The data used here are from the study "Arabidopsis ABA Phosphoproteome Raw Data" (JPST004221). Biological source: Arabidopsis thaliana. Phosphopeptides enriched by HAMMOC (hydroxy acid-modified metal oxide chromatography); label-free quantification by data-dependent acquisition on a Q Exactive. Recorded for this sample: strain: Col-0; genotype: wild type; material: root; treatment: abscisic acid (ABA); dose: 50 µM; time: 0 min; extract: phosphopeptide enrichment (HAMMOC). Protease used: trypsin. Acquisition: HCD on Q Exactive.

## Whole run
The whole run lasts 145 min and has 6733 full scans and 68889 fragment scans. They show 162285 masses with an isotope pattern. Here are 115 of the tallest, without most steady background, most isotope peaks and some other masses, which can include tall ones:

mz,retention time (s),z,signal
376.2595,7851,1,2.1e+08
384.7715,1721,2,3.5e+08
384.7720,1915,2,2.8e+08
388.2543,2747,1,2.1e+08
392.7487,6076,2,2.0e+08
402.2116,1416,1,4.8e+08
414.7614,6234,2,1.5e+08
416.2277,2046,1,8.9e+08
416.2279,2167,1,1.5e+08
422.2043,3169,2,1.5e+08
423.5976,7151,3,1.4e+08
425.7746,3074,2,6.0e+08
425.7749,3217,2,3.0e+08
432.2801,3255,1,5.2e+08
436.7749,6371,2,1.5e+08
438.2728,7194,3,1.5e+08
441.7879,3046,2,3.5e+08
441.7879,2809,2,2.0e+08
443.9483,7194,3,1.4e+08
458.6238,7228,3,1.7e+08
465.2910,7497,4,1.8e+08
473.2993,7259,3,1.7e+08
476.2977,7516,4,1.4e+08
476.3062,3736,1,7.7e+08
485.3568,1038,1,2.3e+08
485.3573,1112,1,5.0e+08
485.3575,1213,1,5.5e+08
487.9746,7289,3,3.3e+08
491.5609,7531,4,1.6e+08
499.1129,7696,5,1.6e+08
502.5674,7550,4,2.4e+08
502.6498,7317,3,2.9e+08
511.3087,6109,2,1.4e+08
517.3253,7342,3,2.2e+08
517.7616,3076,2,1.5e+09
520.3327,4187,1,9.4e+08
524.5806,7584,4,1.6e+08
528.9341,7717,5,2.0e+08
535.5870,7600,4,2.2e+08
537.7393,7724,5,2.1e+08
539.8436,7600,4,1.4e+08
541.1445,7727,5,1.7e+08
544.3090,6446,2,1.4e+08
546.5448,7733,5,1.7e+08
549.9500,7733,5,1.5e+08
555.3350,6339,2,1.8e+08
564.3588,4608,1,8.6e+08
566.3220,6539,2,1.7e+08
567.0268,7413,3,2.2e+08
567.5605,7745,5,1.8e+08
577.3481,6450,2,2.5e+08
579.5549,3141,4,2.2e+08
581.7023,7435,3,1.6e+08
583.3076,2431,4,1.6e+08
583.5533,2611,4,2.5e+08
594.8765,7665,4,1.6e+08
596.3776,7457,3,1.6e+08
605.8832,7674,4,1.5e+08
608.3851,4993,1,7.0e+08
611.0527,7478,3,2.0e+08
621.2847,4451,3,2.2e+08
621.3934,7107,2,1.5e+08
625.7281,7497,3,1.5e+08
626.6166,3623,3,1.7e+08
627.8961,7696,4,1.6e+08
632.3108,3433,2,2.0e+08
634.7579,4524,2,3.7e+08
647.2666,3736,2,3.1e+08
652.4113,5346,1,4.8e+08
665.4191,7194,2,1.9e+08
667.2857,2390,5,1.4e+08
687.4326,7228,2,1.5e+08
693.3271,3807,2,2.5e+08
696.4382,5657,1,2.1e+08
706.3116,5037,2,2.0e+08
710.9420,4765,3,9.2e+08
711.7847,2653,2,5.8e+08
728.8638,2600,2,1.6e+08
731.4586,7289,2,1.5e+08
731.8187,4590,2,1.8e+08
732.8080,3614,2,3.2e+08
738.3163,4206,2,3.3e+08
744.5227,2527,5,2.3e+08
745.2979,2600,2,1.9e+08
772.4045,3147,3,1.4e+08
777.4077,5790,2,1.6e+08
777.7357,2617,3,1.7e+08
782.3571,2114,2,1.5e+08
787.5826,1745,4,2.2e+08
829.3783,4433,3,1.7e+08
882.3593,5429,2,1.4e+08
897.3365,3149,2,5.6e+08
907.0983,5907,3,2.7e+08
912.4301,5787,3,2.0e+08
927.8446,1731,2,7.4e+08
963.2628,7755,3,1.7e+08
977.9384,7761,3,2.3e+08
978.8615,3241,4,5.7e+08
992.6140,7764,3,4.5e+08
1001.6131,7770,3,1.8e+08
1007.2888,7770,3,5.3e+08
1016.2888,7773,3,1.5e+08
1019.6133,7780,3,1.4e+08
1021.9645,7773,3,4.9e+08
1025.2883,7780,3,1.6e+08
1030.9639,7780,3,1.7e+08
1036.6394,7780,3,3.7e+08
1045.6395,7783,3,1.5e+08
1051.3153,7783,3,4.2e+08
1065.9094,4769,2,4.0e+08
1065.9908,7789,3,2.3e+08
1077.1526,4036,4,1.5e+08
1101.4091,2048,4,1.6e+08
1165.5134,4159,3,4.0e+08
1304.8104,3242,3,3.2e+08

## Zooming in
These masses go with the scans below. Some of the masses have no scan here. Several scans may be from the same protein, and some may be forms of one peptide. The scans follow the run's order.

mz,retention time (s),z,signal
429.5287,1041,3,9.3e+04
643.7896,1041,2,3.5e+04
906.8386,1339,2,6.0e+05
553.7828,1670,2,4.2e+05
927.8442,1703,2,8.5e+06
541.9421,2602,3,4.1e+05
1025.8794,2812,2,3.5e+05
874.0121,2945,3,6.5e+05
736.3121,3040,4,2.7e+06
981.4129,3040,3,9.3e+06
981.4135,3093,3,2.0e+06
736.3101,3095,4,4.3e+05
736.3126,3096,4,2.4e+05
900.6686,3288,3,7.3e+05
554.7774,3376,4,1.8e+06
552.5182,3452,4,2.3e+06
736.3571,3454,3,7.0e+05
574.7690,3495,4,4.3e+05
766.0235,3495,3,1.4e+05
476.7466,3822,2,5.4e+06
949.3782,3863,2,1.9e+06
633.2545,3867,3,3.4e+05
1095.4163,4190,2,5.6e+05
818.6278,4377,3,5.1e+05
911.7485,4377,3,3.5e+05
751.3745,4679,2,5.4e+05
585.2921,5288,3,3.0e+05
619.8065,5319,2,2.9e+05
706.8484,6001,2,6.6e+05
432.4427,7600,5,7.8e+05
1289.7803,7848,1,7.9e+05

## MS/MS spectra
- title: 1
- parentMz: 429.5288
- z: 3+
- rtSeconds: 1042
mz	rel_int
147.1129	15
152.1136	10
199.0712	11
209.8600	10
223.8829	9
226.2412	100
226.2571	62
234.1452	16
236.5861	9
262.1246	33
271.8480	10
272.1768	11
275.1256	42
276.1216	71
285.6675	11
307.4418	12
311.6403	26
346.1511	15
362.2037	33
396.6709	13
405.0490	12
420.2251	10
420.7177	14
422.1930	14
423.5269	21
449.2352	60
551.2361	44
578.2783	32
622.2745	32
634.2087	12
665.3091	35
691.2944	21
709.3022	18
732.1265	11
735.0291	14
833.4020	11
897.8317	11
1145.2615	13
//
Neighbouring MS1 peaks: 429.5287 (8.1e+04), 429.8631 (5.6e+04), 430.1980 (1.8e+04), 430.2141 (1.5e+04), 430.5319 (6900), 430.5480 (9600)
Proposed sequence: HHFEASESGASK, near certain
Peak identities:
- y1, 147.1129
- y2, 234.1452
- b2, 275.1256
- b4^2, 276.1216
- b5^2, 311.6403
- b6-H2O^2, 346.1511
- y4, 362.2037
- b3, 422.1930
- p-H2O^3, 423.5269
- y5, 449.2352
- b4, 551.2361
- y6, 578.2783
- b5, 622.2745
- y7, 665.3091
- b6-H2O, 691.2944
- b6, 709.3022

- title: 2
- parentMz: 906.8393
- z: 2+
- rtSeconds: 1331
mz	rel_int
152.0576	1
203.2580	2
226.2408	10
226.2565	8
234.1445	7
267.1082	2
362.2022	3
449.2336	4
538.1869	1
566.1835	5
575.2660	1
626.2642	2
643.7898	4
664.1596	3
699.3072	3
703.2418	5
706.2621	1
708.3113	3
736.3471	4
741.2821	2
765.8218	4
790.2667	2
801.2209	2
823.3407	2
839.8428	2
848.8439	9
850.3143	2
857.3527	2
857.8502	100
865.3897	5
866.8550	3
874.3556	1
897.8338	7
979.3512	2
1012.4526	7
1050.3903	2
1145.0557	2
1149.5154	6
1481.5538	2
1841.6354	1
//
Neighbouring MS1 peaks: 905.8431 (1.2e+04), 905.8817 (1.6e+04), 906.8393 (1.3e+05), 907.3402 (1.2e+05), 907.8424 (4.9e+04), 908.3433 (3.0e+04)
Compared with scan 1, the neutral mass is about 526.10 Da heavier. Recurring here: scan 1's y2, y4 and y5. Shifted by that mass: scan 1's b2 to 801.2209 (b6 here).
Proposed sequence: S[Phospho]DDEHHFEASESGASK, near certain
Peak identities:
- y2, 234.1445
- internal EH, 267.1082
- y4, 362.2022
- y5, 449.2336
- b5-H3PO4, 566.1835
- y11^2, 575.2660
- y12^2, 643.7898
- b5, 664.1596
- y13-H2O^2, 699.3072
- b6-H3PO4, 703.2418
- y13^2, 708.3113
- y8, 736.3471
- b14-H3PO4^2, 741.2821
- y14^2, 765.8218
- b14^2, 790.2667
- b6, 801.2209
- y15^2, 823.3407
- b7-H3PO4, 850.3143
- p-H3PO4^2, 857.8502
- y9, 865.3897
- p-H2O^2, 897.8338
- b8-H3PO4, 979.3512
- y10, 1012.4526
- b9-H3PO4, 1050.3903
- y11, 1149.5154
- b14-H3PO4, 1481.5538

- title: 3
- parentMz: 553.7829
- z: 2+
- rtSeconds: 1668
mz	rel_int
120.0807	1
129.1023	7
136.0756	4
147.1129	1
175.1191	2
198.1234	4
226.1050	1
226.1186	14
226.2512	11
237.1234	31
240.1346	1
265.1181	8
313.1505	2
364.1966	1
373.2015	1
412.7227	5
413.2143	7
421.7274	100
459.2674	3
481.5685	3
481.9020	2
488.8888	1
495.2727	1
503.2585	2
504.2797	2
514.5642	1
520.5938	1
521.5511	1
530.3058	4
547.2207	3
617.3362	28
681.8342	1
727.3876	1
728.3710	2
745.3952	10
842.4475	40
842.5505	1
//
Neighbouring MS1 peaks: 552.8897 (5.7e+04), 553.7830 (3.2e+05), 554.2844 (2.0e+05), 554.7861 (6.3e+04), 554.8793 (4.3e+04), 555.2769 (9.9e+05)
Proposed sequence: TYPQSAGNIR, near certain
Peak identities:
- immonium Y, 136.0756
- y1, 175.1191
- internal PQ-CO, 198.1234
- internal PQ, 226.1186
- a2, 237.1234
- b2, 265.1181
- internal PQS, 313.1505
- y7-H2O^2, 364.1966
- y7^2, 373.2015
- y8-H2O^2, 412.7227
- y8-NH3^2, 413.2143
- y8^2, 421.7274
- y4, 459.2674
- y9^2, 503.2585
- y5, 530.3058
- y6, 617.3362
- y7-H2O, 727.3876
- y7-NH3, 728.3710
- y7, 745.3952
- y8, 842.4475

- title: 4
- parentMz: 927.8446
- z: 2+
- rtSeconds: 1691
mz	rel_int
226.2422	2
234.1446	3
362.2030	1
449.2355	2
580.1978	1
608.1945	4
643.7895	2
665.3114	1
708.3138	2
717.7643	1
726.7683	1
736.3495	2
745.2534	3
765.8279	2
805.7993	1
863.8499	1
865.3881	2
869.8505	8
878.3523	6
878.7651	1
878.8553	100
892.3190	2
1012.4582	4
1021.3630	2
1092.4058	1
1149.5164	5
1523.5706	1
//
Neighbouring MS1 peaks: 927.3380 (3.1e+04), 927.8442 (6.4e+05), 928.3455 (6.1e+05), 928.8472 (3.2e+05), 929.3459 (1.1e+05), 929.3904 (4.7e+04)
Relative to scan 2, the neutral mass is about 42.01 Da heavier. Recurring here: scan 2's y5, y8, y9, y10, y11, y12^2, y13^2 and y14^2.
Proposed sequence: [Acetyl]-S[Phospho]DDEHHFEASESGASK, near certain
Peak identities:
- y2, 234.1446
- y4, 362.2030
- y5, 449.2355
- b5-H3PO4, 608.1945
- y12^2, 643.7895
- y7, 665.3114
- y13^2, 708.3138
- b13-H3PO4^2, 726.7683
- y8, 736.3495
- b6-H3PO4, 745.2534
- y14^2, 765.8279
- b15-H3PO4^2, 805.7993
- y9, 865.3881
- p-H3PO4^2, 878.8553
- b7-H3PO4, 892.3190
- y10, 1012.4582
- b8-H3PO4, 1021.3630
- b9-H3PO4, 1092.4058
- y11, 1149.5164
- b14-H3PO4, 1523.5706

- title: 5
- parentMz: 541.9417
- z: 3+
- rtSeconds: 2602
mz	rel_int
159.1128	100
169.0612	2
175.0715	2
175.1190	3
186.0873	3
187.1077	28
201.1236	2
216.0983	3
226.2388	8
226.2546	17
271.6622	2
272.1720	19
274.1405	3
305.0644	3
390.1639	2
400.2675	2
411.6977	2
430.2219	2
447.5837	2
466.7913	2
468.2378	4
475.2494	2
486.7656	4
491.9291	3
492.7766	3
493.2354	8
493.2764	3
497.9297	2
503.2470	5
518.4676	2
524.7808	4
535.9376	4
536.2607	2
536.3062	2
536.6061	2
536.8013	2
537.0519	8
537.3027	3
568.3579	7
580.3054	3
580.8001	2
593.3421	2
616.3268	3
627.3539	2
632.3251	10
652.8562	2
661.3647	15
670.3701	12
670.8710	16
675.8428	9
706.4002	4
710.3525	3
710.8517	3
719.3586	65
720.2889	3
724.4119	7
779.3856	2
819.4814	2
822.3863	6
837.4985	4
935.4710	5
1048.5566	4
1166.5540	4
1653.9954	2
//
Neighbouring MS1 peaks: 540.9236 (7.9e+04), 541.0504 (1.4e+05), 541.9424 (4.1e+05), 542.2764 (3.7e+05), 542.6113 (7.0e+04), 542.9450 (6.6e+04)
Proposed sequence: SVSSSQLISS[Phospho]PAKPR, likely; or SVSSSQLIS[Phospho]SPAKPR, long shot
Peak identities for the first candidate:
- a2, 159.1128
- internal SS, 175.0715
- y1, 175.1190
- b2, 187.1077
- internal IS, 201.1236
- internal SQ, 216.0983
- y2, 272.1720
- b3, 274.1405
- internal SSSQ, 390.1639
- y3, 400.2675
- y7^2, 411.6977
- y8^2, 468.2378
- y9^2, 524.7808
- p-H2O^3, 535.9376
- p-NH3^3, 536.2607
- y5, 568.3579
- y11^2, 632.3251
- y13-H3PO4^2, 670.3701
- y13-H3PO4^2+i, 670.8710
- y12^2, 675.8428
- y13-H2O^2, 710.3525
- y13-NH3^2, 710.8517
- y13^2, 719.3586
- y7-H3PO4, 724.4119
- y7, 822.3863
- y8-H3PO4, 837.4985
- y8, 935.4710
- y9, 1048.5566

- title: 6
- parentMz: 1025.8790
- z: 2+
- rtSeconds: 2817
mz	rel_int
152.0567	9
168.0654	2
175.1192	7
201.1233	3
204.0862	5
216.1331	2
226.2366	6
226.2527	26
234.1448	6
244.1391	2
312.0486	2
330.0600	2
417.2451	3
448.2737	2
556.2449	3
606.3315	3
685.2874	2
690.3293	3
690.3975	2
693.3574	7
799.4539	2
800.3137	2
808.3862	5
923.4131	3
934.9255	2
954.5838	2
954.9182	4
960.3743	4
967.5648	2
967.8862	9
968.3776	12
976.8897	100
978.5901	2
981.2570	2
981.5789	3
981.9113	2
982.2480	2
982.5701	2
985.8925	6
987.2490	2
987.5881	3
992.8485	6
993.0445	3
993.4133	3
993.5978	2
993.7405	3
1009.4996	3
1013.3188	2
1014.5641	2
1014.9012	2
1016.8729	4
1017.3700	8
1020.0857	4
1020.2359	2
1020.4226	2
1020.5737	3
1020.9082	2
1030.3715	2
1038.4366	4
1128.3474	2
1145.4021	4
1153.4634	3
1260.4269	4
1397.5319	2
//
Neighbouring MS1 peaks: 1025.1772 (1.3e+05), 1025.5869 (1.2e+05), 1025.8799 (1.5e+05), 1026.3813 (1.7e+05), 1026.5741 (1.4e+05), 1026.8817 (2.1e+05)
Proposed sequence: RSENS[Phospho]EDDDDDFELER, very likely; or RS[Phospho]ENSEDDDDDFELER, long shot
Peak identities for the first candidate:
- y1, 175.1192
- b2, 244.1391
- y3, 417.2451
- b5-H3PO4, 556.2449
- b6-H3PO4, 685.2874
- y5, 693.3574
- b7-H3PO4, 800.3137
- y6, 808.3862
- y7, 923.4131
- p-H3PO4^2, 976.8897
- b8, 1013.3188
- p-H2O^2, 1016.8729
- p-NH3^2, 1017.3700
- y8-H2O, 1020.4226
- b9-H3PO4, 1030.3715
- y8, 1038.4366
- b9, 1128.3474
- b10-H3PO4, 1145.4021
- y9, 1153.4634
- b11-H3PO4, 1260.4269
- y11, 1397.5319

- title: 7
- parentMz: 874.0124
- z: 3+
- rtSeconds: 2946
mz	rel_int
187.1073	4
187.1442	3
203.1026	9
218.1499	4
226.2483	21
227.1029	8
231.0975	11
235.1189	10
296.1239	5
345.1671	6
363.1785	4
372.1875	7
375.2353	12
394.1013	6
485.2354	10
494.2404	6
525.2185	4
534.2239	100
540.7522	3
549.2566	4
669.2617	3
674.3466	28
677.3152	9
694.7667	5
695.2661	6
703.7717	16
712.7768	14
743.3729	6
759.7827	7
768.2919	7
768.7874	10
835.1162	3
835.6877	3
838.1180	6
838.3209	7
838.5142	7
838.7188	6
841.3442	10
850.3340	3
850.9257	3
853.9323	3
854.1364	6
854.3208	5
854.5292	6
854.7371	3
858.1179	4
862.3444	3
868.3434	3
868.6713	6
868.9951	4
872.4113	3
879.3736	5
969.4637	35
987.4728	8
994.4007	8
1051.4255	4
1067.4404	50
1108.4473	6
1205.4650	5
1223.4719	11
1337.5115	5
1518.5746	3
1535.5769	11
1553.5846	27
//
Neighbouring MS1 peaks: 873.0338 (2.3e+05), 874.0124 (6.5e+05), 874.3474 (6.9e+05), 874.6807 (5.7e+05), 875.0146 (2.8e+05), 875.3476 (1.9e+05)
Proposed sequence: HPQWQSDDGGDNSEPES[Phospho]PSDSLR, near certain
Peak identities:
- internal EP, 227.1029
- b2, 235.1189
- b3-H2O, 345.1671
- b3, 363.1785
- y7-H3PO4^2, 372.1875
- y3, 375.2353
- internal PES[Phospho], 394.1013
- y9-H3PO4^2, 485.2354
- y9-H2O^2, 525.2185
- y9^2, 534.2239
- b4, 549.2566
- b12^2, 669.2617
- y6, 674.3466
- b5, 677.3152
- b13-H2O^2, 703.7717
- b13^2, 712.7768
- y7-H3PO4, 743.3729
- b14-H2O^2, 768.2919
- b14-NH3^2, 768.7874
- y7, 841.3442
- b7-NH3, 862.3444
- p-NH3^3, 868.3434
- p-NH3^3+i, 868.6713
- y8-H3PO4, 872.4113
- b7, 879.3736
- y9-H3PO4, 969.4637
- b8, 994.4007
- b9, 1051.4255
- y9, 1067.4404
- b10, 1108.4473
- b11-H2O, 1205.4650
- b11, 1223.4719
- b12, 1337.5115
- b14-H2O, 1535.5769
- b14, 1553.5846

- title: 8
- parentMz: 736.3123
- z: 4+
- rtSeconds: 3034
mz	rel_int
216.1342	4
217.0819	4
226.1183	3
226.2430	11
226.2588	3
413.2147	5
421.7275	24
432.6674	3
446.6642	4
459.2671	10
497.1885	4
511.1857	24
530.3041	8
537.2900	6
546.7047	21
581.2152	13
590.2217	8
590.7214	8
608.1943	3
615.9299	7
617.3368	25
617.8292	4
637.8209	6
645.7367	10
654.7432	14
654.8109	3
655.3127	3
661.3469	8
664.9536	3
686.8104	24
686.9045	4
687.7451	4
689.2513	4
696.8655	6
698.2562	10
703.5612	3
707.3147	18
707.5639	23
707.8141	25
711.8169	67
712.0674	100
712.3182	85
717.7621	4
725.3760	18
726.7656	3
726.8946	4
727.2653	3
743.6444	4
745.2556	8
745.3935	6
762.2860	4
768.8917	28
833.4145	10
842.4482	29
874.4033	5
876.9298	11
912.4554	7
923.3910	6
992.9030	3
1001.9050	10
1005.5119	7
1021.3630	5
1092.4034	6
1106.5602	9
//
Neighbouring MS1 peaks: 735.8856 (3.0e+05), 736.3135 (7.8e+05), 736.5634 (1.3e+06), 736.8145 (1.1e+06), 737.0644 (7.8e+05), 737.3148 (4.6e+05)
Compared with scan 3, this peptide measures about 1835.67 Da heavier. Shared peaks include scan 3's y4, y5, y6, y7, y8 and y8^2.
Proposed sequence: [Acetyl]-S[Phospho]DDEHHFEASESGASKTYPQSAGNIR, near certain
Peak identities:
- internal SK, 216.1342
- internal SE, 217.0819
- internal PQ, 226.1183
- y8-NH3^2, 413.2147
- y8^2, 421.7275
- b7-H3PO4^2, 446.6642
- y4, 459.2671
- b8-H3PO4^2, 511.1857
- y5, 530.3041
- b9-H3PO4^2, 546.7047
- b10-H3PO4^2, 590.2217
- b10-H3PO4^2+i, 590.7214
- b5-H3PO4, 608.1943
- y6, 617.3368
- y11^2, 617.8292
- b11-H3PO4^2, 654.7432
- y12^2, 661.3469
- y13^2, 696.8655
- b12-H3PO4^2, 698.2562
- p-H3PO4^4, 711.8169
- p-H3PO4^4+i, 712.0674
- p-H3PO4^4+2i, 712.3182
- y14^2, 725.3760
- b13-H3PO4^2, 726.7656
- b13-H3PO4^2+i, 727.2653
- b6-H3PO4, 745.2556
- y7, 745.3935
- b14-H3PO4^2, 762.2860
- y15^2, 768.8917
- y16^2, 833.4145
- y8, 842.4482
- y17^2, 876.9298
- y18^2, 912.4554
- b18-H3PO4^2, 1001.9050
- y9, 1005.5119
- b8-H3PO4, 1021.3630
- b9-H3PO4, 1092.4034
- y10, 1106.5602

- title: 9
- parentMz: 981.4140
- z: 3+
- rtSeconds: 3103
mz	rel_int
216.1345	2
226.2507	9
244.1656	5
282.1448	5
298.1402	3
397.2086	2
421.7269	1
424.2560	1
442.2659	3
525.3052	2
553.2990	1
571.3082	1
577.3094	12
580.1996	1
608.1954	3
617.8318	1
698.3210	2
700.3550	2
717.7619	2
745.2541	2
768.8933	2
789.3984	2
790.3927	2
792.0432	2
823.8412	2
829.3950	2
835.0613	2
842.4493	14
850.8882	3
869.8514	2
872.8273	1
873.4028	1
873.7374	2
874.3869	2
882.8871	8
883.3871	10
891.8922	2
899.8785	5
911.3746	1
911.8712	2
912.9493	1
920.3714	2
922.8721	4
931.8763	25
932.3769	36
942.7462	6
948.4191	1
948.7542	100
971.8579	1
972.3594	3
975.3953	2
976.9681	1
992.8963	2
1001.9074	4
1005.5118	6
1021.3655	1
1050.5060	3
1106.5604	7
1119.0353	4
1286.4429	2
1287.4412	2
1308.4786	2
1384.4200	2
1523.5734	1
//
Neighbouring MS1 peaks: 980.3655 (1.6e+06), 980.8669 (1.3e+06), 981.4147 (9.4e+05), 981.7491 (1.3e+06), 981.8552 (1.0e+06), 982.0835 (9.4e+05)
The same neutral mass as scan 8, at another charge. Shared peaks include scan 8's y8, y8^2, y9, y10, y11^2 and y15^2.
Proposed sequence: [Acetyl]-S[Phospho]DDEHHFEASESGASKTYPQSAGNIR, very likely
Peak identities:
- internal SK, 216.1345
- y8^2, 421.7269
- b5-H3PO4, 608.1954
- y11^2, 617.8318
- b6-H3PO4, 745.2541
- y15^2, 768.8933
- y23^3, 835.0613
- y8, 842.4493
- b16-H3PO4^2, 869.8514
- y24^3, 873.4028
- y24^3+i, 873.7374
- b17-H3PO4^2, 920.3714
- p-H3PO4^3, 948.7542
- y19^2, 976.9681
- b18-H3PO4^2, 1001.9074
- y9, 1005.5118
- b8-H3PO4, 1021.3655
- y20^2, 1050.5060
- y10, 1106.5604
- y21^2, 1119.0353
- b11-H3PO4, 1308.4786
- b14-H3PO4, 1523.5734

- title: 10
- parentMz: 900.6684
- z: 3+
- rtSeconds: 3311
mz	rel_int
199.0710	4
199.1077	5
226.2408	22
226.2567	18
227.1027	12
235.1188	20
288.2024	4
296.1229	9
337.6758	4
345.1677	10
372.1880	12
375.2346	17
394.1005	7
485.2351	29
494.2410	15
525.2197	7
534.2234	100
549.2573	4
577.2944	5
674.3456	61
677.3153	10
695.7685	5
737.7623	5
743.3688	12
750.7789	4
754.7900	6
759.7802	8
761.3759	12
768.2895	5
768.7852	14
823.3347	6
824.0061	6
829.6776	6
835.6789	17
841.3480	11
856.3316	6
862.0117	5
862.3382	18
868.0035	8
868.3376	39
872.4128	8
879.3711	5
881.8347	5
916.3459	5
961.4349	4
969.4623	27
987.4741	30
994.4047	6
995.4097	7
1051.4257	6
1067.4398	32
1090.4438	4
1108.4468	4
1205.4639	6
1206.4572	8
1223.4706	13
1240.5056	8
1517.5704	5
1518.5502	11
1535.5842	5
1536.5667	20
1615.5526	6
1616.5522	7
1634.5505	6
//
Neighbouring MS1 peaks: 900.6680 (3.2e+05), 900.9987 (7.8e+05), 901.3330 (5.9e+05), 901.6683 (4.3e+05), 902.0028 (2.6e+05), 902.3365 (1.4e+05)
Relative to scan 7, this peptide measures about 79.97 Da heavier. Shared peaks include that scan's b9, b10, b11, y3, y6, y7, y9 and y9^2.
Proposed sequence: HPQWQSDDGGDNS[Phospho]EPES[Phospho]PSDSLR, near certain
Peak identities:
- internal EP-CO, 199.1077
- internal EP, 227.1027
- b2, 235.1188
- y2, 288.2024
- y6^2, 337.6758
- b3-H2O, 345.1677
- y7-H3PO4^2, 372.1880
- y3, 375.2346
- internal S[Phospho]EP, 394.1005
- y9-H3PO4^2, 485.2351
- y9-H2O^2, 525.2197
- y9^2, 534.2234
- b4, 549.2573
- y5, 577.2944
- y6, 674.3456
- b5, 677.3153
- y7-H3PO4, 743.3688
- b14-H3PO4^2, 768.2895
- y7-H2O, 823.3347
- y7, 841.3480
- p-H3PO4^3, 868.0035
- y8-H3PO4, 872.4128
- b7, 879.3711
- y9-H3PO4, 969.4623
- b8, 994.4047
- b8+i, 995.4097
- b9, 1051.4257
- y9, 1067.4398
- b10, 1108.4468
- b11-H2O, 1205.4639
- b11-H2O+i, 1206.4572
- b11, 1223.4706
- b14-H3PO4, 1535.5842
- b14-H2O, 1615.5526
- b14-H2O+i, 1616.5522

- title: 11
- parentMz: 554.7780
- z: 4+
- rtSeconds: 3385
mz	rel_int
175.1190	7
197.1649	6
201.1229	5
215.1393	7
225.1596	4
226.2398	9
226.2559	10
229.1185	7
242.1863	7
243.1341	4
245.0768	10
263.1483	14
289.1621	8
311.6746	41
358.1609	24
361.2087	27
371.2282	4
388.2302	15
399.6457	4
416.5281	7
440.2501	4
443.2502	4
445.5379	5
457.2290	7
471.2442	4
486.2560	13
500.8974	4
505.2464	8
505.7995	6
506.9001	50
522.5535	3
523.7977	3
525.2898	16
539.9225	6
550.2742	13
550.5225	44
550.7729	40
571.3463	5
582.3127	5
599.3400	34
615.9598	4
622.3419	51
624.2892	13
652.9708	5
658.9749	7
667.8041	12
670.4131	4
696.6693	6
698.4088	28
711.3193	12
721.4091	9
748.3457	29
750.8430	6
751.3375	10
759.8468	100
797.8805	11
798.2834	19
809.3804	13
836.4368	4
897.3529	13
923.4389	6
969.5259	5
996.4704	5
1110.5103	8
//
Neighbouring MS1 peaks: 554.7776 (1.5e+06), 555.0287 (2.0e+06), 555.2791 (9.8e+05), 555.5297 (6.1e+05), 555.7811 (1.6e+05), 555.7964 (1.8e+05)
Proposed sequence: KLEDIVPSSHNC[Carbamidomethyl]DVPHVNR, near certain
Peak identities:
- y1, 175.1190
- internal DI-CO, 201.1229
- internal LE-CO, 215.1393
- b2-NH3, 225.1596
- internal DI, 229.1185
- b2, 242.1863
- internal LE, 243.1341
- internal ED, 245.0768
- y4^2, 263.1483
- y2, 289.1621
- y5^2, 311.6746
- internal LED, 358.1609
- y6^2, 361.2087
- b3, 371.2282
- y3, 388.2302
- y10^3, 416.5281
- y11^3, 445.5379
- internal EDIV, 457.2290
- internal LEDI, 471.2442
- b4, 486.2560
- y13^3, 506.9001
- y4, 525.2898
- y14^3, 539.9225
- p-H2O^4, 550.2742
- p-NH3^4, 550.5225
- p-NH3^4+i, 550.7729
- a5, 571.3463
- b5-NH3, 582.3127
- b5, 599.3400
- y16^3, 615.9598
- y5, 622.3419
- y10^2, 624.2892
- y17^3, 658.9749
- y11^2, 667.8041
- a6, 670.4131
- y18^3, 696.6693
- b6, 698.4088
- y12^2, 711.3193
- y6, 721.4091
- b13^2, 748.3457
- y13-H2O^2, 750.8430
- y13-NH3^2, 751.3375
- y13^2, 759.8468
- b14^2, 797.8805
- y14^2, 809.3804
- y7, 836.4368
- y16^2, 923.4389
- b9, 969.5259
- y8, 996.4704
- y9, 1110.5103

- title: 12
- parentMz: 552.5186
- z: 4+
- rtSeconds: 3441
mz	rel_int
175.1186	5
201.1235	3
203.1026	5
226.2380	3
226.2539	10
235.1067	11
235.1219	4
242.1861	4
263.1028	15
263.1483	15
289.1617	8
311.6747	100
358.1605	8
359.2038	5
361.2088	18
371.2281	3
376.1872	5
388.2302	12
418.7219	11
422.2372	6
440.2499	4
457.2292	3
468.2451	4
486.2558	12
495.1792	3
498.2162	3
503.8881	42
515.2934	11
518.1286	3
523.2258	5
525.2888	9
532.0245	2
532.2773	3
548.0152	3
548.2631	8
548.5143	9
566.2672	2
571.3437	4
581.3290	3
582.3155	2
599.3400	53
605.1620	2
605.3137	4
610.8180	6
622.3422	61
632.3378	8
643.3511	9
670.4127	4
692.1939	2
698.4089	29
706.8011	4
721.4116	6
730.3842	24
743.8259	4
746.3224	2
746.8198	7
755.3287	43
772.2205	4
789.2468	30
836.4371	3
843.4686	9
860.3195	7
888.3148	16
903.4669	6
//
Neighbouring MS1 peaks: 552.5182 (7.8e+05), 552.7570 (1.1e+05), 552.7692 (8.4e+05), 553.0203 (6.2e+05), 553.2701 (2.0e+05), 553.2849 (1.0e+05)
Compared with scan 11, the neutral mass is about 9.04 Da lighter. Recurring here: scan 11's y3, y4, y4^2, y5, y5^2, y6, y6^2 and y7. Shifted by that mass, divided by the ion's charge: scan 11's b13^2 to 743.8259, y12^2 to 706.8011, y13^2 to 755.3287, y13^3 to 503.8881.
Proposed sequence: KLEDIVPSSHNC[Trioxidation]DVPHVNR, very likely
Peak identities:
- y1, 175.1186
- b2, 242.1861
- y4^2, 263.1483
- y2, 289.1617
- y5^2, 311.6747
- internal LED, 358.1605
- y6^2, 361.2088
- b3, 371.2281
- y3, 388.2302
- y7^2, 418.7219
- internal EDIV, 457.2292
- b4-H2O, 468.2451
- b4, 486.2558
- y13^3, 503.8881
- internal HNC[Trioxidation]D, 518.1286
- internal PSSHN, 523.2258
- y4, 525.2888
- p-H2O^4, 548.0152
- p-NH3^4, 548.2631
- p-NH3^4+i, 548.5143
- a5, 571.3437
- b5-H2O, 581.3290
- b5-NH3, 582.3155
- b5, 599.3400
- y5-NH3, 605.3137
- b11^2, 610.8180
- y5, 622.3422
- a6, 670.4127
- b6, 698.4089
- y12^2, 706.8011
- y6, 721.4116
- b13^2, 743.8259
- y13-H2O^2, 746.3224
- y13-NH3^2, 746.8198
- y13^2, 755.3287
- y7, 836.4371

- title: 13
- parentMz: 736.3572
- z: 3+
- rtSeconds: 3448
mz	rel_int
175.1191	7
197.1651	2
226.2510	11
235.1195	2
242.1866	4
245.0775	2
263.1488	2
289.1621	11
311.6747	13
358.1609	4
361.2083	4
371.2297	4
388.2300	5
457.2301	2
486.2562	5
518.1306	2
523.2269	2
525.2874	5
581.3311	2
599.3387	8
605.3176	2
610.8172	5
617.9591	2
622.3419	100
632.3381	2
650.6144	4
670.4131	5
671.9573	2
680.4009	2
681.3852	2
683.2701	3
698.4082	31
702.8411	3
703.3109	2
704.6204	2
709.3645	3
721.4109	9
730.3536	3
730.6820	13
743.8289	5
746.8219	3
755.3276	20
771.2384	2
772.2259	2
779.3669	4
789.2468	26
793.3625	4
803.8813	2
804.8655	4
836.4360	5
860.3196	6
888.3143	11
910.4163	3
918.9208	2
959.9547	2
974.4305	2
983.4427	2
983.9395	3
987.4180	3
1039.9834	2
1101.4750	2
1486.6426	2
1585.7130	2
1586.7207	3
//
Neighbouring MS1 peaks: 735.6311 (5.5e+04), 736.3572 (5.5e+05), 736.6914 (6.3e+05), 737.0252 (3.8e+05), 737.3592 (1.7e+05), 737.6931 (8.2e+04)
Same neutral mass as scan 12, at another charge and at about the same time. Recurring here: scan 12's y4, y4^2, y5, y5^2, y6, y6^2, y7 and y13^2.
Proposed sequence: KLEDIVPSSHNC[Trioxidation]DVPHVNR, very likely
Peak identities:
- y1, 175.1191
- b4-NH3^2, 235.1195
- b2, 242.1866
- internal ED, 245.0775
- y4^2, 263.1488
- y2, 289.1621
- y5^2, 311.6747
- internal LED, 358.1609
- y6^2, 361.2083
- b3, 371.2297
- y3, 388.2300
- internal EDIV, 457.2301
- b4, 486.2562
- internal HNC[Trioxidation]D, 518.1306
- internal PSSHN, 523.2269
- y4, 525.2874
- b5-H2O, 581.3311
- b5, 599.3387
- y5-NH3, 605.3176
- b11^2, 610.8172
- y5, 622.3419
- a6, 670.4131
- b6-H2O, 680.4009
- b6-NH3, 681.3852
- b6, 698.4082
- y6, 721.4109
- p-H2O^3, 730.3536
- p-NH3^3, 730.6820
- b13^2, 743.8289
- y13-NH3^2, 746.8219
- y13^2, 755.3276
- b14^2, 793.3625
- y14^2, 804.8655
- y7, 836.4360
- b16^2, 910.4163
- y16^2, 918.9208
- b17^2, 959.9547
- y17-H2O^2, 974.4305
- y17^2, 983.4427
- y17^2+i, 983.9395
- y18^2, 1039.9834
- y9, 1101.4750
- b13, 1486.6426
- b14, 1585.7130
- b14+i, 1586.7207

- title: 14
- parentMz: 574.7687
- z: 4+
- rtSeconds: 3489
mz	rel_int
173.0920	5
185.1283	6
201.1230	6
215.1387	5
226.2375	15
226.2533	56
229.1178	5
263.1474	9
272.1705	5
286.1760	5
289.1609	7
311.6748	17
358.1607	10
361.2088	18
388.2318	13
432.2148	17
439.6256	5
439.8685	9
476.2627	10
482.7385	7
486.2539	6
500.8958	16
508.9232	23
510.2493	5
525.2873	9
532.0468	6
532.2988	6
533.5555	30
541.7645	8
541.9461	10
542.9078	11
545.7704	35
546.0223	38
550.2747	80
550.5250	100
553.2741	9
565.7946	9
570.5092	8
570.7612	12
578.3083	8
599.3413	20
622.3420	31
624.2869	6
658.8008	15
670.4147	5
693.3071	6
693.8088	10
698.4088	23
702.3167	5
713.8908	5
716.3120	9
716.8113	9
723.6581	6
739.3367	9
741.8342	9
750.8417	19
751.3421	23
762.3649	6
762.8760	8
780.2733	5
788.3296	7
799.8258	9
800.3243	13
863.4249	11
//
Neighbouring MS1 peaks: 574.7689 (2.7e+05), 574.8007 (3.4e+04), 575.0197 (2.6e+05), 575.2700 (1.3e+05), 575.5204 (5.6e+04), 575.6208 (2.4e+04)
Relative to scan 11, the neutral mass is about 79.96 Da heavier. Recurring here: scan 11's y2, y3, y4, y4^2, y5, y5^2, y6^2 and y10^2. Moved by the same mass, divided by the ion's charge: that scan's b13^2 to 788.3296, y13^2 to 799.8258, y13^3 to 533.5555.
Proposed sequence: KLEDIVPSS[Phospho]HNC[Carbamidomethyl]DVPHVNR, very likely; or KLEDIVPS[Phospho]SHNC[Carbamidomethyl]DVPHVNR, long shot
Peak identities for the first candidate:
- y4^2, 263.1474
- y2, 289.1609
- y5^2, 311.6748
- internal LED, 358.1607
- y6^2, 361.2088
- y3, 388.2318
- b9-H3PO4^2, 476.2627
- b4, 486.2539
- y4, 525.2873
- y13^3, 533.5555
- p-H3PO4^4, 550.2747
- p-H3PO4^4+i, 550.5250
- p-NH3^4, 570.5092
- p-NH3^4+i, 570.7612
- b5, 599.3413
- y5, 622.3420
- y10^2, 624.2869
- y11-H3PO4^2, 658.8008
- a6, 670.4147
- b6, 698.4088
- y12-H3PO4^2, 702.3167
- b13-H3PO4^2, 739.3367
- y13-H3PO4^2, 750.8417
- y13-H3PO4^2+i, 751.3421
- b13^2, 788.3296
- y13^2, 799.8258
- y13^2+i, 800.3243

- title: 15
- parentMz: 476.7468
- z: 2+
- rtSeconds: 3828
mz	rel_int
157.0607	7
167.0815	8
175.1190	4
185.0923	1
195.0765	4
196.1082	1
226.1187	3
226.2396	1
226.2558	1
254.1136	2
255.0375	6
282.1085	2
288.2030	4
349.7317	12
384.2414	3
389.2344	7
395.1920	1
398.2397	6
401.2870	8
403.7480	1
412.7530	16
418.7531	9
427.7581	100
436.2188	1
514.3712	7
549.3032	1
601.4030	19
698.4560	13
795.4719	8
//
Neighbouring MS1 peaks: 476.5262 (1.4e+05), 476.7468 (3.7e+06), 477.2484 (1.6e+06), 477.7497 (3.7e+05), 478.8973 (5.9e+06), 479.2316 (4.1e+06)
Proposed sequence: SS[Phospho]PSLLLR, very likely
Peak identities:
- b2-H3PO4, 157.0607
- internal PS-H2O, 167.0815
- y1, 175.1190
- internal PS, 185.0923
- b3-H3PO4, 254.1136
- b2, 255.0375
- y2, 288.2030
- y6^2, 349.7317
- y7-H3PO4^2, 384.2414
- y3, 401.2870
- p-H3PO4^2, 427.7581
- y4, 514.3712
- y5, 601.4030
- y6, 698.4560

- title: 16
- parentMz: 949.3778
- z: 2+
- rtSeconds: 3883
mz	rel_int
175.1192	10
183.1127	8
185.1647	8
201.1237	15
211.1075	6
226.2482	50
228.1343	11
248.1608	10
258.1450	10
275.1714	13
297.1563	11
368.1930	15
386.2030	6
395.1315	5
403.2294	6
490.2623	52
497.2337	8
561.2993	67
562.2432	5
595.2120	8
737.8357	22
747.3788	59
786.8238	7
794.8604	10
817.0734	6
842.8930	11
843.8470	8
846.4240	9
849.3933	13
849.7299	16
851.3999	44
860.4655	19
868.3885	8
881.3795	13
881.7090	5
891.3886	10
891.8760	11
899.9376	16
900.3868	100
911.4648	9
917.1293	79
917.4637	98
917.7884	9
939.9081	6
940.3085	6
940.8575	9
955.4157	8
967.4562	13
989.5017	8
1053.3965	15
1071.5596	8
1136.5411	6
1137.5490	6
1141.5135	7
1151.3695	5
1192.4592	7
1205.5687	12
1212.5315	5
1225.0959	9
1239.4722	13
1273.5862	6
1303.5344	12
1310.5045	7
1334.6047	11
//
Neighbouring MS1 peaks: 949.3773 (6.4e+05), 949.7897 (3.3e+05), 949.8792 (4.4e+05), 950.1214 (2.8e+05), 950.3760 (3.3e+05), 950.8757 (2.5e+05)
Proposed sequence: INS[Phospho]AES[Phospho]M[Oxidation]ELWASQQK, near certain
Peak identities:
- b2-NH3, 211.1075
- b2, 228.1343
- y2-NH3, 258.1450
- y2, 275.1714
- b3-H3PO4, 297.1563
- b4-H3PO4, 368.1930
- y3-NH3, 386.2030
- b3, 395.1315
- y3, 403.2294
- y4, 490.2623
- b5-H3PO4, 497.2337
- y5, 561.2993
- b5, 595.2120
- y6, 747.3788
- y13-H3PO4^2, 786.8238
- y14-H3PO4^2, 843.8470
- y7, 860.4655
- p-H3PO4^2, 900.3868
- b8-H3PO4, 940.3085
- p-NH3^2, 940.8575
- y8, 989.5017
- b9-H3PO4, 1053.3965
- y9, 1136.5411
- y9+i, 1137.5490
- b9, 1151.3695
- y10-H3PO4, 1205.5687
- b10-H3PO4, 1239.4722
- y10, 1303.5344
- b11-H3PO4, 1310.5045
- y11-H3PO4, 1334.6047

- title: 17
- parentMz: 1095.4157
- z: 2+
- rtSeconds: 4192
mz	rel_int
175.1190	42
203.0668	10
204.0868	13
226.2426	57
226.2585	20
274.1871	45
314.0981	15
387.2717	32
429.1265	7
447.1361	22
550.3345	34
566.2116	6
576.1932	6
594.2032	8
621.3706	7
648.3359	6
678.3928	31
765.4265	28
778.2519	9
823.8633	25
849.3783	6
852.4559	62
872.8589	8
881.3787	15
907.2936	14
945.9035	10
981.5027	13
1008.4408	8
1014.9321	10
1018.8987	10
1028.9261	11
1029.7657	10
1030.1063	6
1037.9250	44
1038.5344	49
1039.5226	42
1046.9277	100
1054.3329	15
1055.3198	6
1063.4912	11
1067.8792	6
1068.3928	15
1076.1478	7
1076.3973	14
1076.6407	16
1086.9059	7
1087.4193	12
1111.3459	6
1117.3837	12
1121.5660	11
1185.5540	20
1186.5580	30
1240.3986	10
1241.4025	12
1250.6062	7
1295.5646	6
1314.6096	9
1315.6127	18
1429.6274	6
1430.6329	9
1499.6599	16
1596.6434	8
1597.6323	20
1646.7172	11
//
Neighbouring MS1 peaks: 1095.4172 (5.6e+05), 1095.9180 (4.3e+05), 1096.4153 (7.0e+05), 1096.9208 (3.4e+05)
Proposed sequence: DSEDFS[Phospho]DEM[Oxidation]GESSGAYIVR, near certain
Peak identities:
- y1, 175.1190
- b2, 203.0668
- y2, 274.1871
- b3-H2O, 314.0981
- y3, 387.2717
- b4-H2O, 429.1265
- b4, 447.1361
- y4, 550.3345
- a5, 566.2116
- b5-H2O, 576.1932
- b5, 594.2032
- y5, 621.3706
- y6, 678.3928
- y7, 765.4265
- b7-H3PO4, 778.2519
- y8, 852.4559
- b8-H3PO4, 907.2936
- y9, 981.5027
- y10, 1038.5344
- b9-H3PO4, 1054.3329
- p-NH3^2, 1086.9059
- b10-H3PO4, 1111.3459
- y11-CH4SO, 1121.5660
- y11, 1185.5540
- b11-H3PO4, 1240.3986
- b11-H3PO4+i, 1241.4025
- y12-CH4SO, 1250.6062
- y12, 1314.6096
- y13, 1429.6274
- y13+i, 1430.6329
- y14, 1596.6434

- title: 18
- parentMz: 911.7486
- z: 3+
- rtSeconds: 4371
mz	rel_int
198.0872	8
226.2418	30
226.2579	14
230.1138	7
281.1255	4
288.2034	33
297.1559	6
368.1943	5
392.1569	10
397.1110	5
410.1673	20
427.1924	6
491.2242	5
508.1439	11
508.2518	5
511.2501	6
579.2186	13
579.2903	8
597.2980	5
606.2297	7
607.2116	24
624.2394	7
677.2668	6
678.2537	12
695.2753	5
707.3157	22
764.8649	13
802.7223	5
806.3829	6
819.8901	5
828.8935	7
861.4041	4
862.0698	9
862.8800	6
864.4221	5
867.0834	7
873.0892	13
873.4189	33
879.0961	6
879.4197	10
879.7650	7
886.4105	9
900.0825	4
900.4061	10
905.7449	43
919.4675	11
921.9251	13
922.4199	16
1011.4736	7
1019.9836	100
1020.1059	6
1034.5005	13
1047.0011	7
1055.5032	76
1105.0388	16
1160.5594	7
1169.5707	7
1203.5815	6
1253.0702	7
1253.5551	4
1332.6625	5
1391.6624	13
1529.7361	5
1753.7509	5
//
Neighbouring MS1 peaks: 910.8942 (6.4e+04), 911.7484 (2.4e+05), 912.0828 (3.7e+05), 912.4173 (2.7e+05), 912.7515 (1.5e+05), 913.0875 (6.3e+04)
Proposed sequence: QTS[Phospho]QVAPVADQHGSNVDLVC[Carbamidomethyl]GSDIR, very likely
Peak identities:
- b2, 230.1138
- y2, 288.2034
- b3, 397.1110
- b4-H3PO4, 427.1924
- b4-NH3, 508.1439
- internal PVADQ, 511.2501
- b6-H3PO4, 597.2980
- b5-H2O, 606.2297
- b5-NH3, 607.2116
- b5, 624.2394
- b6-H2O, 677.2668
- b6-NH3, 678.2537
- b6, 695.2753
- y6, 707.3157
- y14^2, 764.8649
- y7, 806.3829
- y15-H2O^2, 819.8901
- y15^2, 828.8935
- p-H3PO4^3, 879.0961
- y16^2, 886.4105
- p-H2O^3, 905.7449
- y8, 919.4675
- y17^2, 921.9251
- y17^2+i, 922.4199
- y19-NH3^2, 1011.4736
- y19^2, 1019.9836
- y9, 1034.5005
- y20^2, 1055.5032
- y21^2, 1105.0388
- y22-NH3^2, 1160.5594
- y23-H3PO4^2, 1203.5815
- y13, 1391.6624

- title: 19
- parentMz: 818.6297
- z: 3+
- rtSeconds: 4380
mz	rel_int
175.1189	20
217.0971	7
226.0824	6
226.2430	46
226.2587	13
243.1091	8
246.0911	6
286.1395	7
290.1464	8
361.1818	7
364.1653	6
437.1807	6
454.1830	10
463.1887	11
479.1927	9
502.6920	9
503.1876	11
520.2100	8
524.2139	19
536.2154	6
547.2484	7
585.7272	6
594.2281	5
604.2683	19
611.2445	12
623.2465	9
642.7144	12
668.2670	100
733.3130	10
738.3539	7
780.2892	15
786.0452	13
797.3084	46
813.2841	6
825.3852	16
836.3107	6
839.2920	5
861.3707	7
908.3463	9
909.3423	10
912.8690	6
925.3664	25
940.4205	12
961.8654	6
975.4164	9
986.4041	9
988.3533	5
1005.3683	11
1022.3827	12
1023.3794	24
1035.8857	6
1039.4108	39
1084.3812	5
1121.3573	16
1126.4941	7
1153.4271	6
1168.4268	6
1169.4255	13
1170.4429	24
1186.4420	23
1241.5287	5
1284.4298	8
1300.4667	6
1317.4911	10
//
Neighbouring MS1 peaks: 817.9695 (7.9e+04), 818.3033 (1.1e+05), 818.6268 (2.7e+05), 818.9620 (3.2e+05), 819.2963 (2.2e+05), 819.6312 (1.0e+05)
Proposed sequence: FS[Phospho]FDGSGNDNYMNQEGSSM[Oxidation]DR, very likely; or FSFDGS[Phospho]GNDNYMNQEGSSM[Oxidation]DR, long shot
Peak identities for the first candidate:
- y1, 175.1189
- b2-H3PO4, 217.0971
- internal NQ, 243.1091
- internal MN, 246.0911
- y2, 290.1464
- b3-H3PO4, 364.1653
- y3, 437.1807
- y8-H2O^2, 454.1830
- y8^2, 463.1887
- b4-H3PO4, 479.1927
- y9^2, 520.2100
- y4, 524.2139
- b5-H3PO4, 536.2154
- y5-CH4SO, 547.2484
- y10^2, 585.7272
- y6-CH4SO, 604.2683
- y5, 611.2445
- b6-H3PO4, 623.2465
- y6, 668.2670
- y7-CH4SO, 733.3130
- y7-NH3, 780.2892
- y7, 797.3084
- y8-CH4SO, 861.3707
- y8-NH3, 908.3463
- b9-H3PO4, 909.3423
- y8, 925.3664
- y9-CH4SO, 975.4164
- y18-NH3^2, 988.3533
- y9-NH3, 1022.3827
- b10-H3PO4, 1023.3794
- y9, 1039.4108
- b10, 1121.3573
- y10-NH3, 1153.4271
- y10, 1170.4429
- b11-H3PO4, 1186.4420
- b11, 1284.4298
- b12-H3PO4, 1317.4911

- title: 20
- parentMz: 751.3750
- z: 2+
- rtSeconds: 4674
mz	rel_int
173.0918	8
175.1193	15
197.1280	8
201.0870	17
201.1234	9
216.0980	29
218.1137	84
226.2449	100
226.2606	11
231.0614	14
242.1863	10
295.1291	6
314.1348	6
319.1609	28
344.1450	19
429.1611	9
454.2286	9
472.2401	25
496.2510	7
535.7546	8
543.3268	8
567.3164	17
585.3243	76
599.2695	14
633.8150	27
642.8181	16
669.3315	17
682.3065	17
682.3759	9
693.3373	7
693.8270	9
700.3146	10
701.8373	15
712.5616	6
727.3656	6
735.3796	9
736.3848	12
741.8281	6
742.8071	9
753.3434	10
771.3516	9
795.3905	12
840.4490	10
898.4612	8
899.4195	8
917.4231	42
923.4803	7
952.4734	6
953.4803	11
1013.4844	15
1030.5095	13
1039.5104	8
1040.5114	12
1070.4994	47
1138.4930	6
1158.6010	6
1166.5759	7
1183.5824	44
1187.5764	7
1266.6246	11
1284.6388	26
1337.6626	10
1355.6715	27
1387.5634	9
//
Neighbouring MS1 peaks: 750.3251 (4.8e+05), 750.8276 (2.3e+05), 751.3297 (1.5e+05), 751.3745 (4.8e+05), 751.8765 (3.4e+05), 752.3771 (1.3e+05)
Proposed sequence: DDLKLPTDDGLTAQ, near certain
Peak identities:
- internal TA, 173.0918
- y2-NH3, 201.0870
- y2, 218.1137
- b2, 231.0614
- internal LK, 242.1863
- internal PTD, 314.1348
- y3, 319.1609
- b3, 344.1450
- internal PTDD, 429.1611
- b4-H2O, 454.2286
- b4, 472.2401
- b10^2, 535.7546
- b5-H2O, 567.3164
- b5, 585.3243
- internal PTDDGL, 599.2695
- b12-H2O^2, 633.8150
- b12^2, 642.8181
- b13-H2O^2, 669.3315
- b6, 682.3759
- b8, 898.4612
- y9-H2O, 899.4195
- y9, 917.4231
- b9, 1013.4844
- y10, 1030.5095
- b10, 1070.4994
- y11, 1158.6010
- b11, 1183.5824
- b12-H2O, 1266.6246
- b12, 1284.6388
- b13-H2O, 1337.6626
- b13, 1355.6715

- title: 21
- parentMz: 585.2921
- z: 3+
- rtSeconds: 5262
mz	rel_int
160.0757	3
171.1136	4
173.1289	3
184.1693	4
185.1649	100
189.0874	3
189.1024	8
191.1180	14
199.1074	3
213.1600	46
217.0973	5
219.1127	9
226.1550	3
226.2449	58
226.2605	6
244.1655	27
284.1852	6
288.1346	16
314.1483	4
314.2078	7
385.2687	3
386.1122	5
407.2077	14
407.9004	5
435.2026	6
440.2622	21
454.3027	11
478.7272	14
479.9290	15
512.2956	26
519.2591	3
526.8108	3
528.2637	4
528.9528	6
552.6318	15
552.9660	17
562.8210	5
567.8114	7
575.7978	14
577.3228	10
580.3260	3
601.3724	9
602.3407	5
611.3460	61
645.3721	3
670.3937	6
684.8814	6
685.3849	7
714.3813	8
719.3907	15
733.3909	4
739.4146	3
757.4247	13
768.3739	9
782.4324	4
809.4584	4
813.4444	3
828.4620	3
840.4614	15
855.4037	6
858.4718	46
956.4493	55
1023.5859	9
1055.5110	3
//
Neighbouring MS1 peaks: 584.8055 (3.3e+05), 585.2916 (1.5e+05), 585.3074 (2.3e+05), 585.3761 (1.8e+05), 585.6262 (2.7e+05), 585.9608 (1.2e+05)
Proposed sequence: AFS[Phospho]FPTPLVHHPPAR, near certain
Peak identities:
- a2, 191.1180
- b2, 219.1127
- b3-H3PO4, 288.1346
- b3, 386.1122
- b4-H3PO4, 435.2026
- y4, 440.2622
- y9^2, 512.2956
- p-H3PO4^3, 552.6318
- p-H3PO4^3+i, 552.9660
- y10^2, 562.8210
- y5, 577.3228
- y11-H2O^2, 602.3407
- y11^2, 611.3460
- internal PTPLVH, 645.3721
- y12^2, 684.8814
- y12^2+i, 685.3849
- y6, 714.3813
- y13-H3PO4^2, 719.3907
- y13^2, 768.3739
- y7, 813.4444
- y9, 1023.5859

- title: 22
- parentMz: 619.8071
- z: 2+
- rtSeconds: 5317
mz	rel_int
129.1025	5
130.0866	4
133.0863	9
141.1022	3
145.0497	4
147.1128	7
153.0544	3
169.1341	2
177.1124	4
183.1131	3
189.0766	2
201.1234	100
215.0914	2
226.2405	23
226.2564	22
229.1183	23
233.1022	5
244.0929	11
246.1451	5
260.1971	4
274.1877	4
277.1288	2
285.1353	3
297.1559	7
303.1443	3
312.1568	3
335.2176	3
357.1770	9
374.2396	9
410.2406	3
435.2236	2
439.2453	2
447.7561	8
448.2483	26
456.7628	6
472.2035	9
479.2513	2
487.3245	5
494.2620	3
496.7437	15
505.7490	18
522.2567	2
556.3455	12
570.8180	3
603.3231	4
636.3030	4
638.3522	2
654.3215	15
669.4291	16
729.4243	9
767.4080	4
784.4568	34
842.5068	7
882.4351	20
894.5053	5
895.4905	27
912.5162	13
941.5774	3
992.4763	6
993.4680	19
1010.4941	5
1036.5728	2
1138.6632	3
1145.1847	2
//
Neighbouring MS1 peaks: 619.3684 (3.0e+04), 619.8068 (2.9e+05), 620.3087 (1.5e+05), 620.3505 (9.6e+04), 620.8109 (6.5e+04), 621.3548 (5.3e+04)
Proposed sequence: DIQDIS[Phospho]LNLK, near certain
Peak identities:
- y1-H2O, 129.1025
- y1-NH3, 130.0866
- y1, 147.1128
- a2, 201.1234
- b2, 229.1183
- internal QD, 244.0929
- y2, 260.1971
- y6-H3PO4^2, 335.2176
- b3, 357.1770
- y3, 374.2396
- y8-H3PO4^2, 456.7628
- b4, 472.2035
- y4, 487.3245
- y8-H2O^2, 496.7437
- y8^2, 505.7490
- y5-H3PO4, 556.3455
- p-H3PO4^2, 570.8180
- y5, 654.3215
- y6-H3PO4, 669.4291
- y6, 767.4080
- y7-H3PO4, 784.4568
- y7, 882.4351
- y8-H3PO4, 912.5162
- y8-H2O, 992.4763
- y8-NH3, 993.4680
- y8, 1010.4941

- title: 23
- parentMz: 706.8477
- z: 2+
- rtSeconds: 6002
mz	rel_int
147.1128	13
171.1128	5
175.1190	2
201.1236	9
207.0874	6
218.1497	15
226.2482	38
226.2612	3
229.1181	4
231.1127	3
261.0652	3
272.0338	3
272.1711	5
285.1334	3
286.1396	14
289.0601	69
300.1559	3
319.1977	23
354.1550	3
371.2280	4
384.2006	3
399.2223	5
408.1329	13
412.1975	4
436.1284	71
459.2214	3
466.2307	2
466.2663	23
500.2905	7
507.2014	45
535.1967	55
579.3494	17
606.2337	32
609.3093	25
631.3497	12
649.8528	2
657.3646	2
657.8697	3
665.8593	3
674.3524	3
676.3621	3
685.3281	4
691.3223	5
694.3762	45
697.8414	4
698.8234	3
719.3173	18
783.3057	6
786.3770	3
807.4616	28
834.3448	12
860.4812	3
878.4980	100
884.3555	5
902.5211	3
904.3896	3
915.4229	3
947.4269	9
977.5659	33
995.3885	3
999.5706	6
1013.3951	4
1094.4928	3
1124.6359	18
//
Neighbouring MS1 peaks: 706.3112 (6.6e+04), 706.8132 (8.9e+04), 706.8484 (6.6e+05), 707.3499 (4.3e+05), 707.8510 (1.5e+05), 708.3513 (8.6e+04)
Proposed sequence: C[Trioxidation]HFVAIDIFTAK, very likely
Peak identities:
- y1, 147.1128
- internal VA, 171.1128
- y2-NH3, 201.1236
- y2, 218.1497
- internal ID, 229.1181
- a2, 261.0652
- internal HF, 285.1334
- b2, 289.0601
- internal AID, 300.1559
- y3, 319.1977
- internal HFV, 384.2006
- internal VAID, 399.2223
- a3, 408.1329
- b3, 436.1284
- y4, 466.2663
- a4, 507.2014
- b4, 535.1967
- y5, 579.3494
- b5, 606.2337
- y11^2, 631.3497
- y6-H2O, 676.3621
- a6, 691.3223
- y6, 694.3762
- p-H2O^2, 697.8414
- b6, 719.3173
- y7, 807.4616
- b7, 834.3448
- y8-H2O, 860.4812
- y8, 878.4980
- b8, 947.4269
- y9, 977.5659
- b9, 1094.4928
- y10, 1124.6359

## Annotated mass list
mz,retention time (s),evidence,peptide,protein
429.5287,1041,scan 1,HHFEASESGASK,ELF5A-2
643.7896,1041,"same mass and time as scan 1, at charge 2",HHFEASESGASK,ELF5A-2
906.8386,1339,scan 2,S[Phospho]DDEHHFEASESGASK,ELF5A-2
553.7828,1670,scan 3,TYPQSAGNIR,ELF5A-2
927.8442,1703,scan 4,[Acetyl]-S[Phospho]DDEHHFEASESGASK,ELF5A-2
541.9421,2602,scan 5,SVSSSQLISS[Phospho]PAKPR (site uncertain),F24I3.150
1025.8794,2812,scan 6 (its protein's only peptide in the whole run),RSENS[Phospho]EDDDDDFELER (site uncertain),At1g52640 (rests on one peptide)
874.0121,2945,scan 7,HPQWQSDDGGDNSEPES[Phospho]PSDSLR,SPS1
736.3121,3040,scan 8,[Acetyl]-S[Phospho]DDEHHFEASESGASKTYPQSAGNIR,ELF5A-2
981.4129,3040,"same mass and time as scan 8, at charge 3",[Acetyl]-S[Phospho]DDEHHFEASESGASKTYPQSAGNIR,ELF5A-2
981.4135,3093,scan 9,[Acetyl]-S[Phospho]DDEHHFEASESGASKTYPQSAGNIR,ELF5A-2
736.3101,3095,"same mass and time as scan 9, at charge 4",[Acetyl]-S[Phospho]DDEHHFEASESGASKTYPQSAGNIR,ELF5A-2
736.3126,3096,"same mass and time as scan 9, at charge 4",[Acetyl]-S[Phospho]DDEHHFEASESGASKTYPQSAGNIR,ELF5A-2
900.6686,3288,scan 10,HPQWQSDDGGDNS[Phospho]EPES[Phospho]PSDSLR,SPS1
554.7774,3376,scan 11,KLEDIVPSSHNC[Carbamidomethyl]DVPHVNR,ELF5A-2 (or a close relative)
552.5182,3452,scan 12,KLEDIVPSSHNC[Trioxidation]DVPHVNR,ELF5A-2 (or a close relative)
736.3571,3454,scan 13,KLEDIVPSSHNC[Trioxidation]DVPHVNR,ELF5A-2 (or a close relative)
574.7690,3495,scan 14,KLEDIVPSS[Phospho]HNC[Carbamidomethyl]DVPHVNR (site uncertain),ELF5A-2 (or a close relative)
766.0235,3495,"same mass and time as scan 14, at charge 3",KLEDIVPSS[Phospho]HNC[Carbamidomethyl]DVPHVNR (site uncertain),ELF5A-2 (or a close relative)
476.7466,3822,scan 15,SS[Phospho]PSLLLR,SPS1
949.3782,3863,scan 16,INS[Phospho]AES[Phospho]M[Oxidation]ELWASQQK,SPS1
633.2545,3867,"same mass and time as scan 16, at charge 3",INS[Phospho]AES[Phospho]M[Oxidation]ELWASQQK,SPS1
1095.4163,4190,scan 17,DSEDFS[Phospho]DEM[Oxidation]GESSGAYIVR,SPS1
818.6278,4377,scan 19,FS[Phospho]FDGSGNDNYMNQEGSSM[Oxidation]DR (site uncertain),SPS1
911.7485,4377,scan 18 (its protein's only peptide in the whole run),QTS[Phospho]QVAPVADQHGSNVDLVC[Carbamidomethyl]GSDIR,Uncharacterized protein (A0A5S9XWB8) (rests on one peptide)
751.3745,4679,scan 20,DDLKLPTDDGLTAQ,ELF5A-2
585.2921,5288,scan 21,AFS[Phospho]FPTPLVHHPPAR,F24I3.150
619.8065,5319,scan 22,DIQDIS[Phospho]LNLK,SPS1
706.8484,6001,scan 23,C[Trioxidation]HFVAIDIFTAK,ELF5A-2
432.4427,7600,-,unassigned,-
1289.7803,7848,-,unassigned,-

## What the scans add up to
- Scans 1, 2, 3, 4, 8, 9, 11, 12, 13, 14, 20 and 23: 7 peptides of Eukaryotic translation initiation factor 5A-2 (ELF5A-2, Q93VP3). These scans cover residues 2-27, 57-87 and 112-125 of its 159 residues. 1 of the peptides could also come from a close relative.
- Scans 5 and 21: 2 peptides of Glutaredoxin family protein (F24I3.150, Q9M1J3). These scans cover residues 40-54 and 248-262 of its 417 residues.
- Scans 7, 10, 15, 16, 17, 19 and 22: 6 peptides of Sucrose-phosphate synthase 1 (SPS1, Q94BT0). These scans cover residues 26-33, 150-164, 242-260 and 672-725 of its 1043 residues.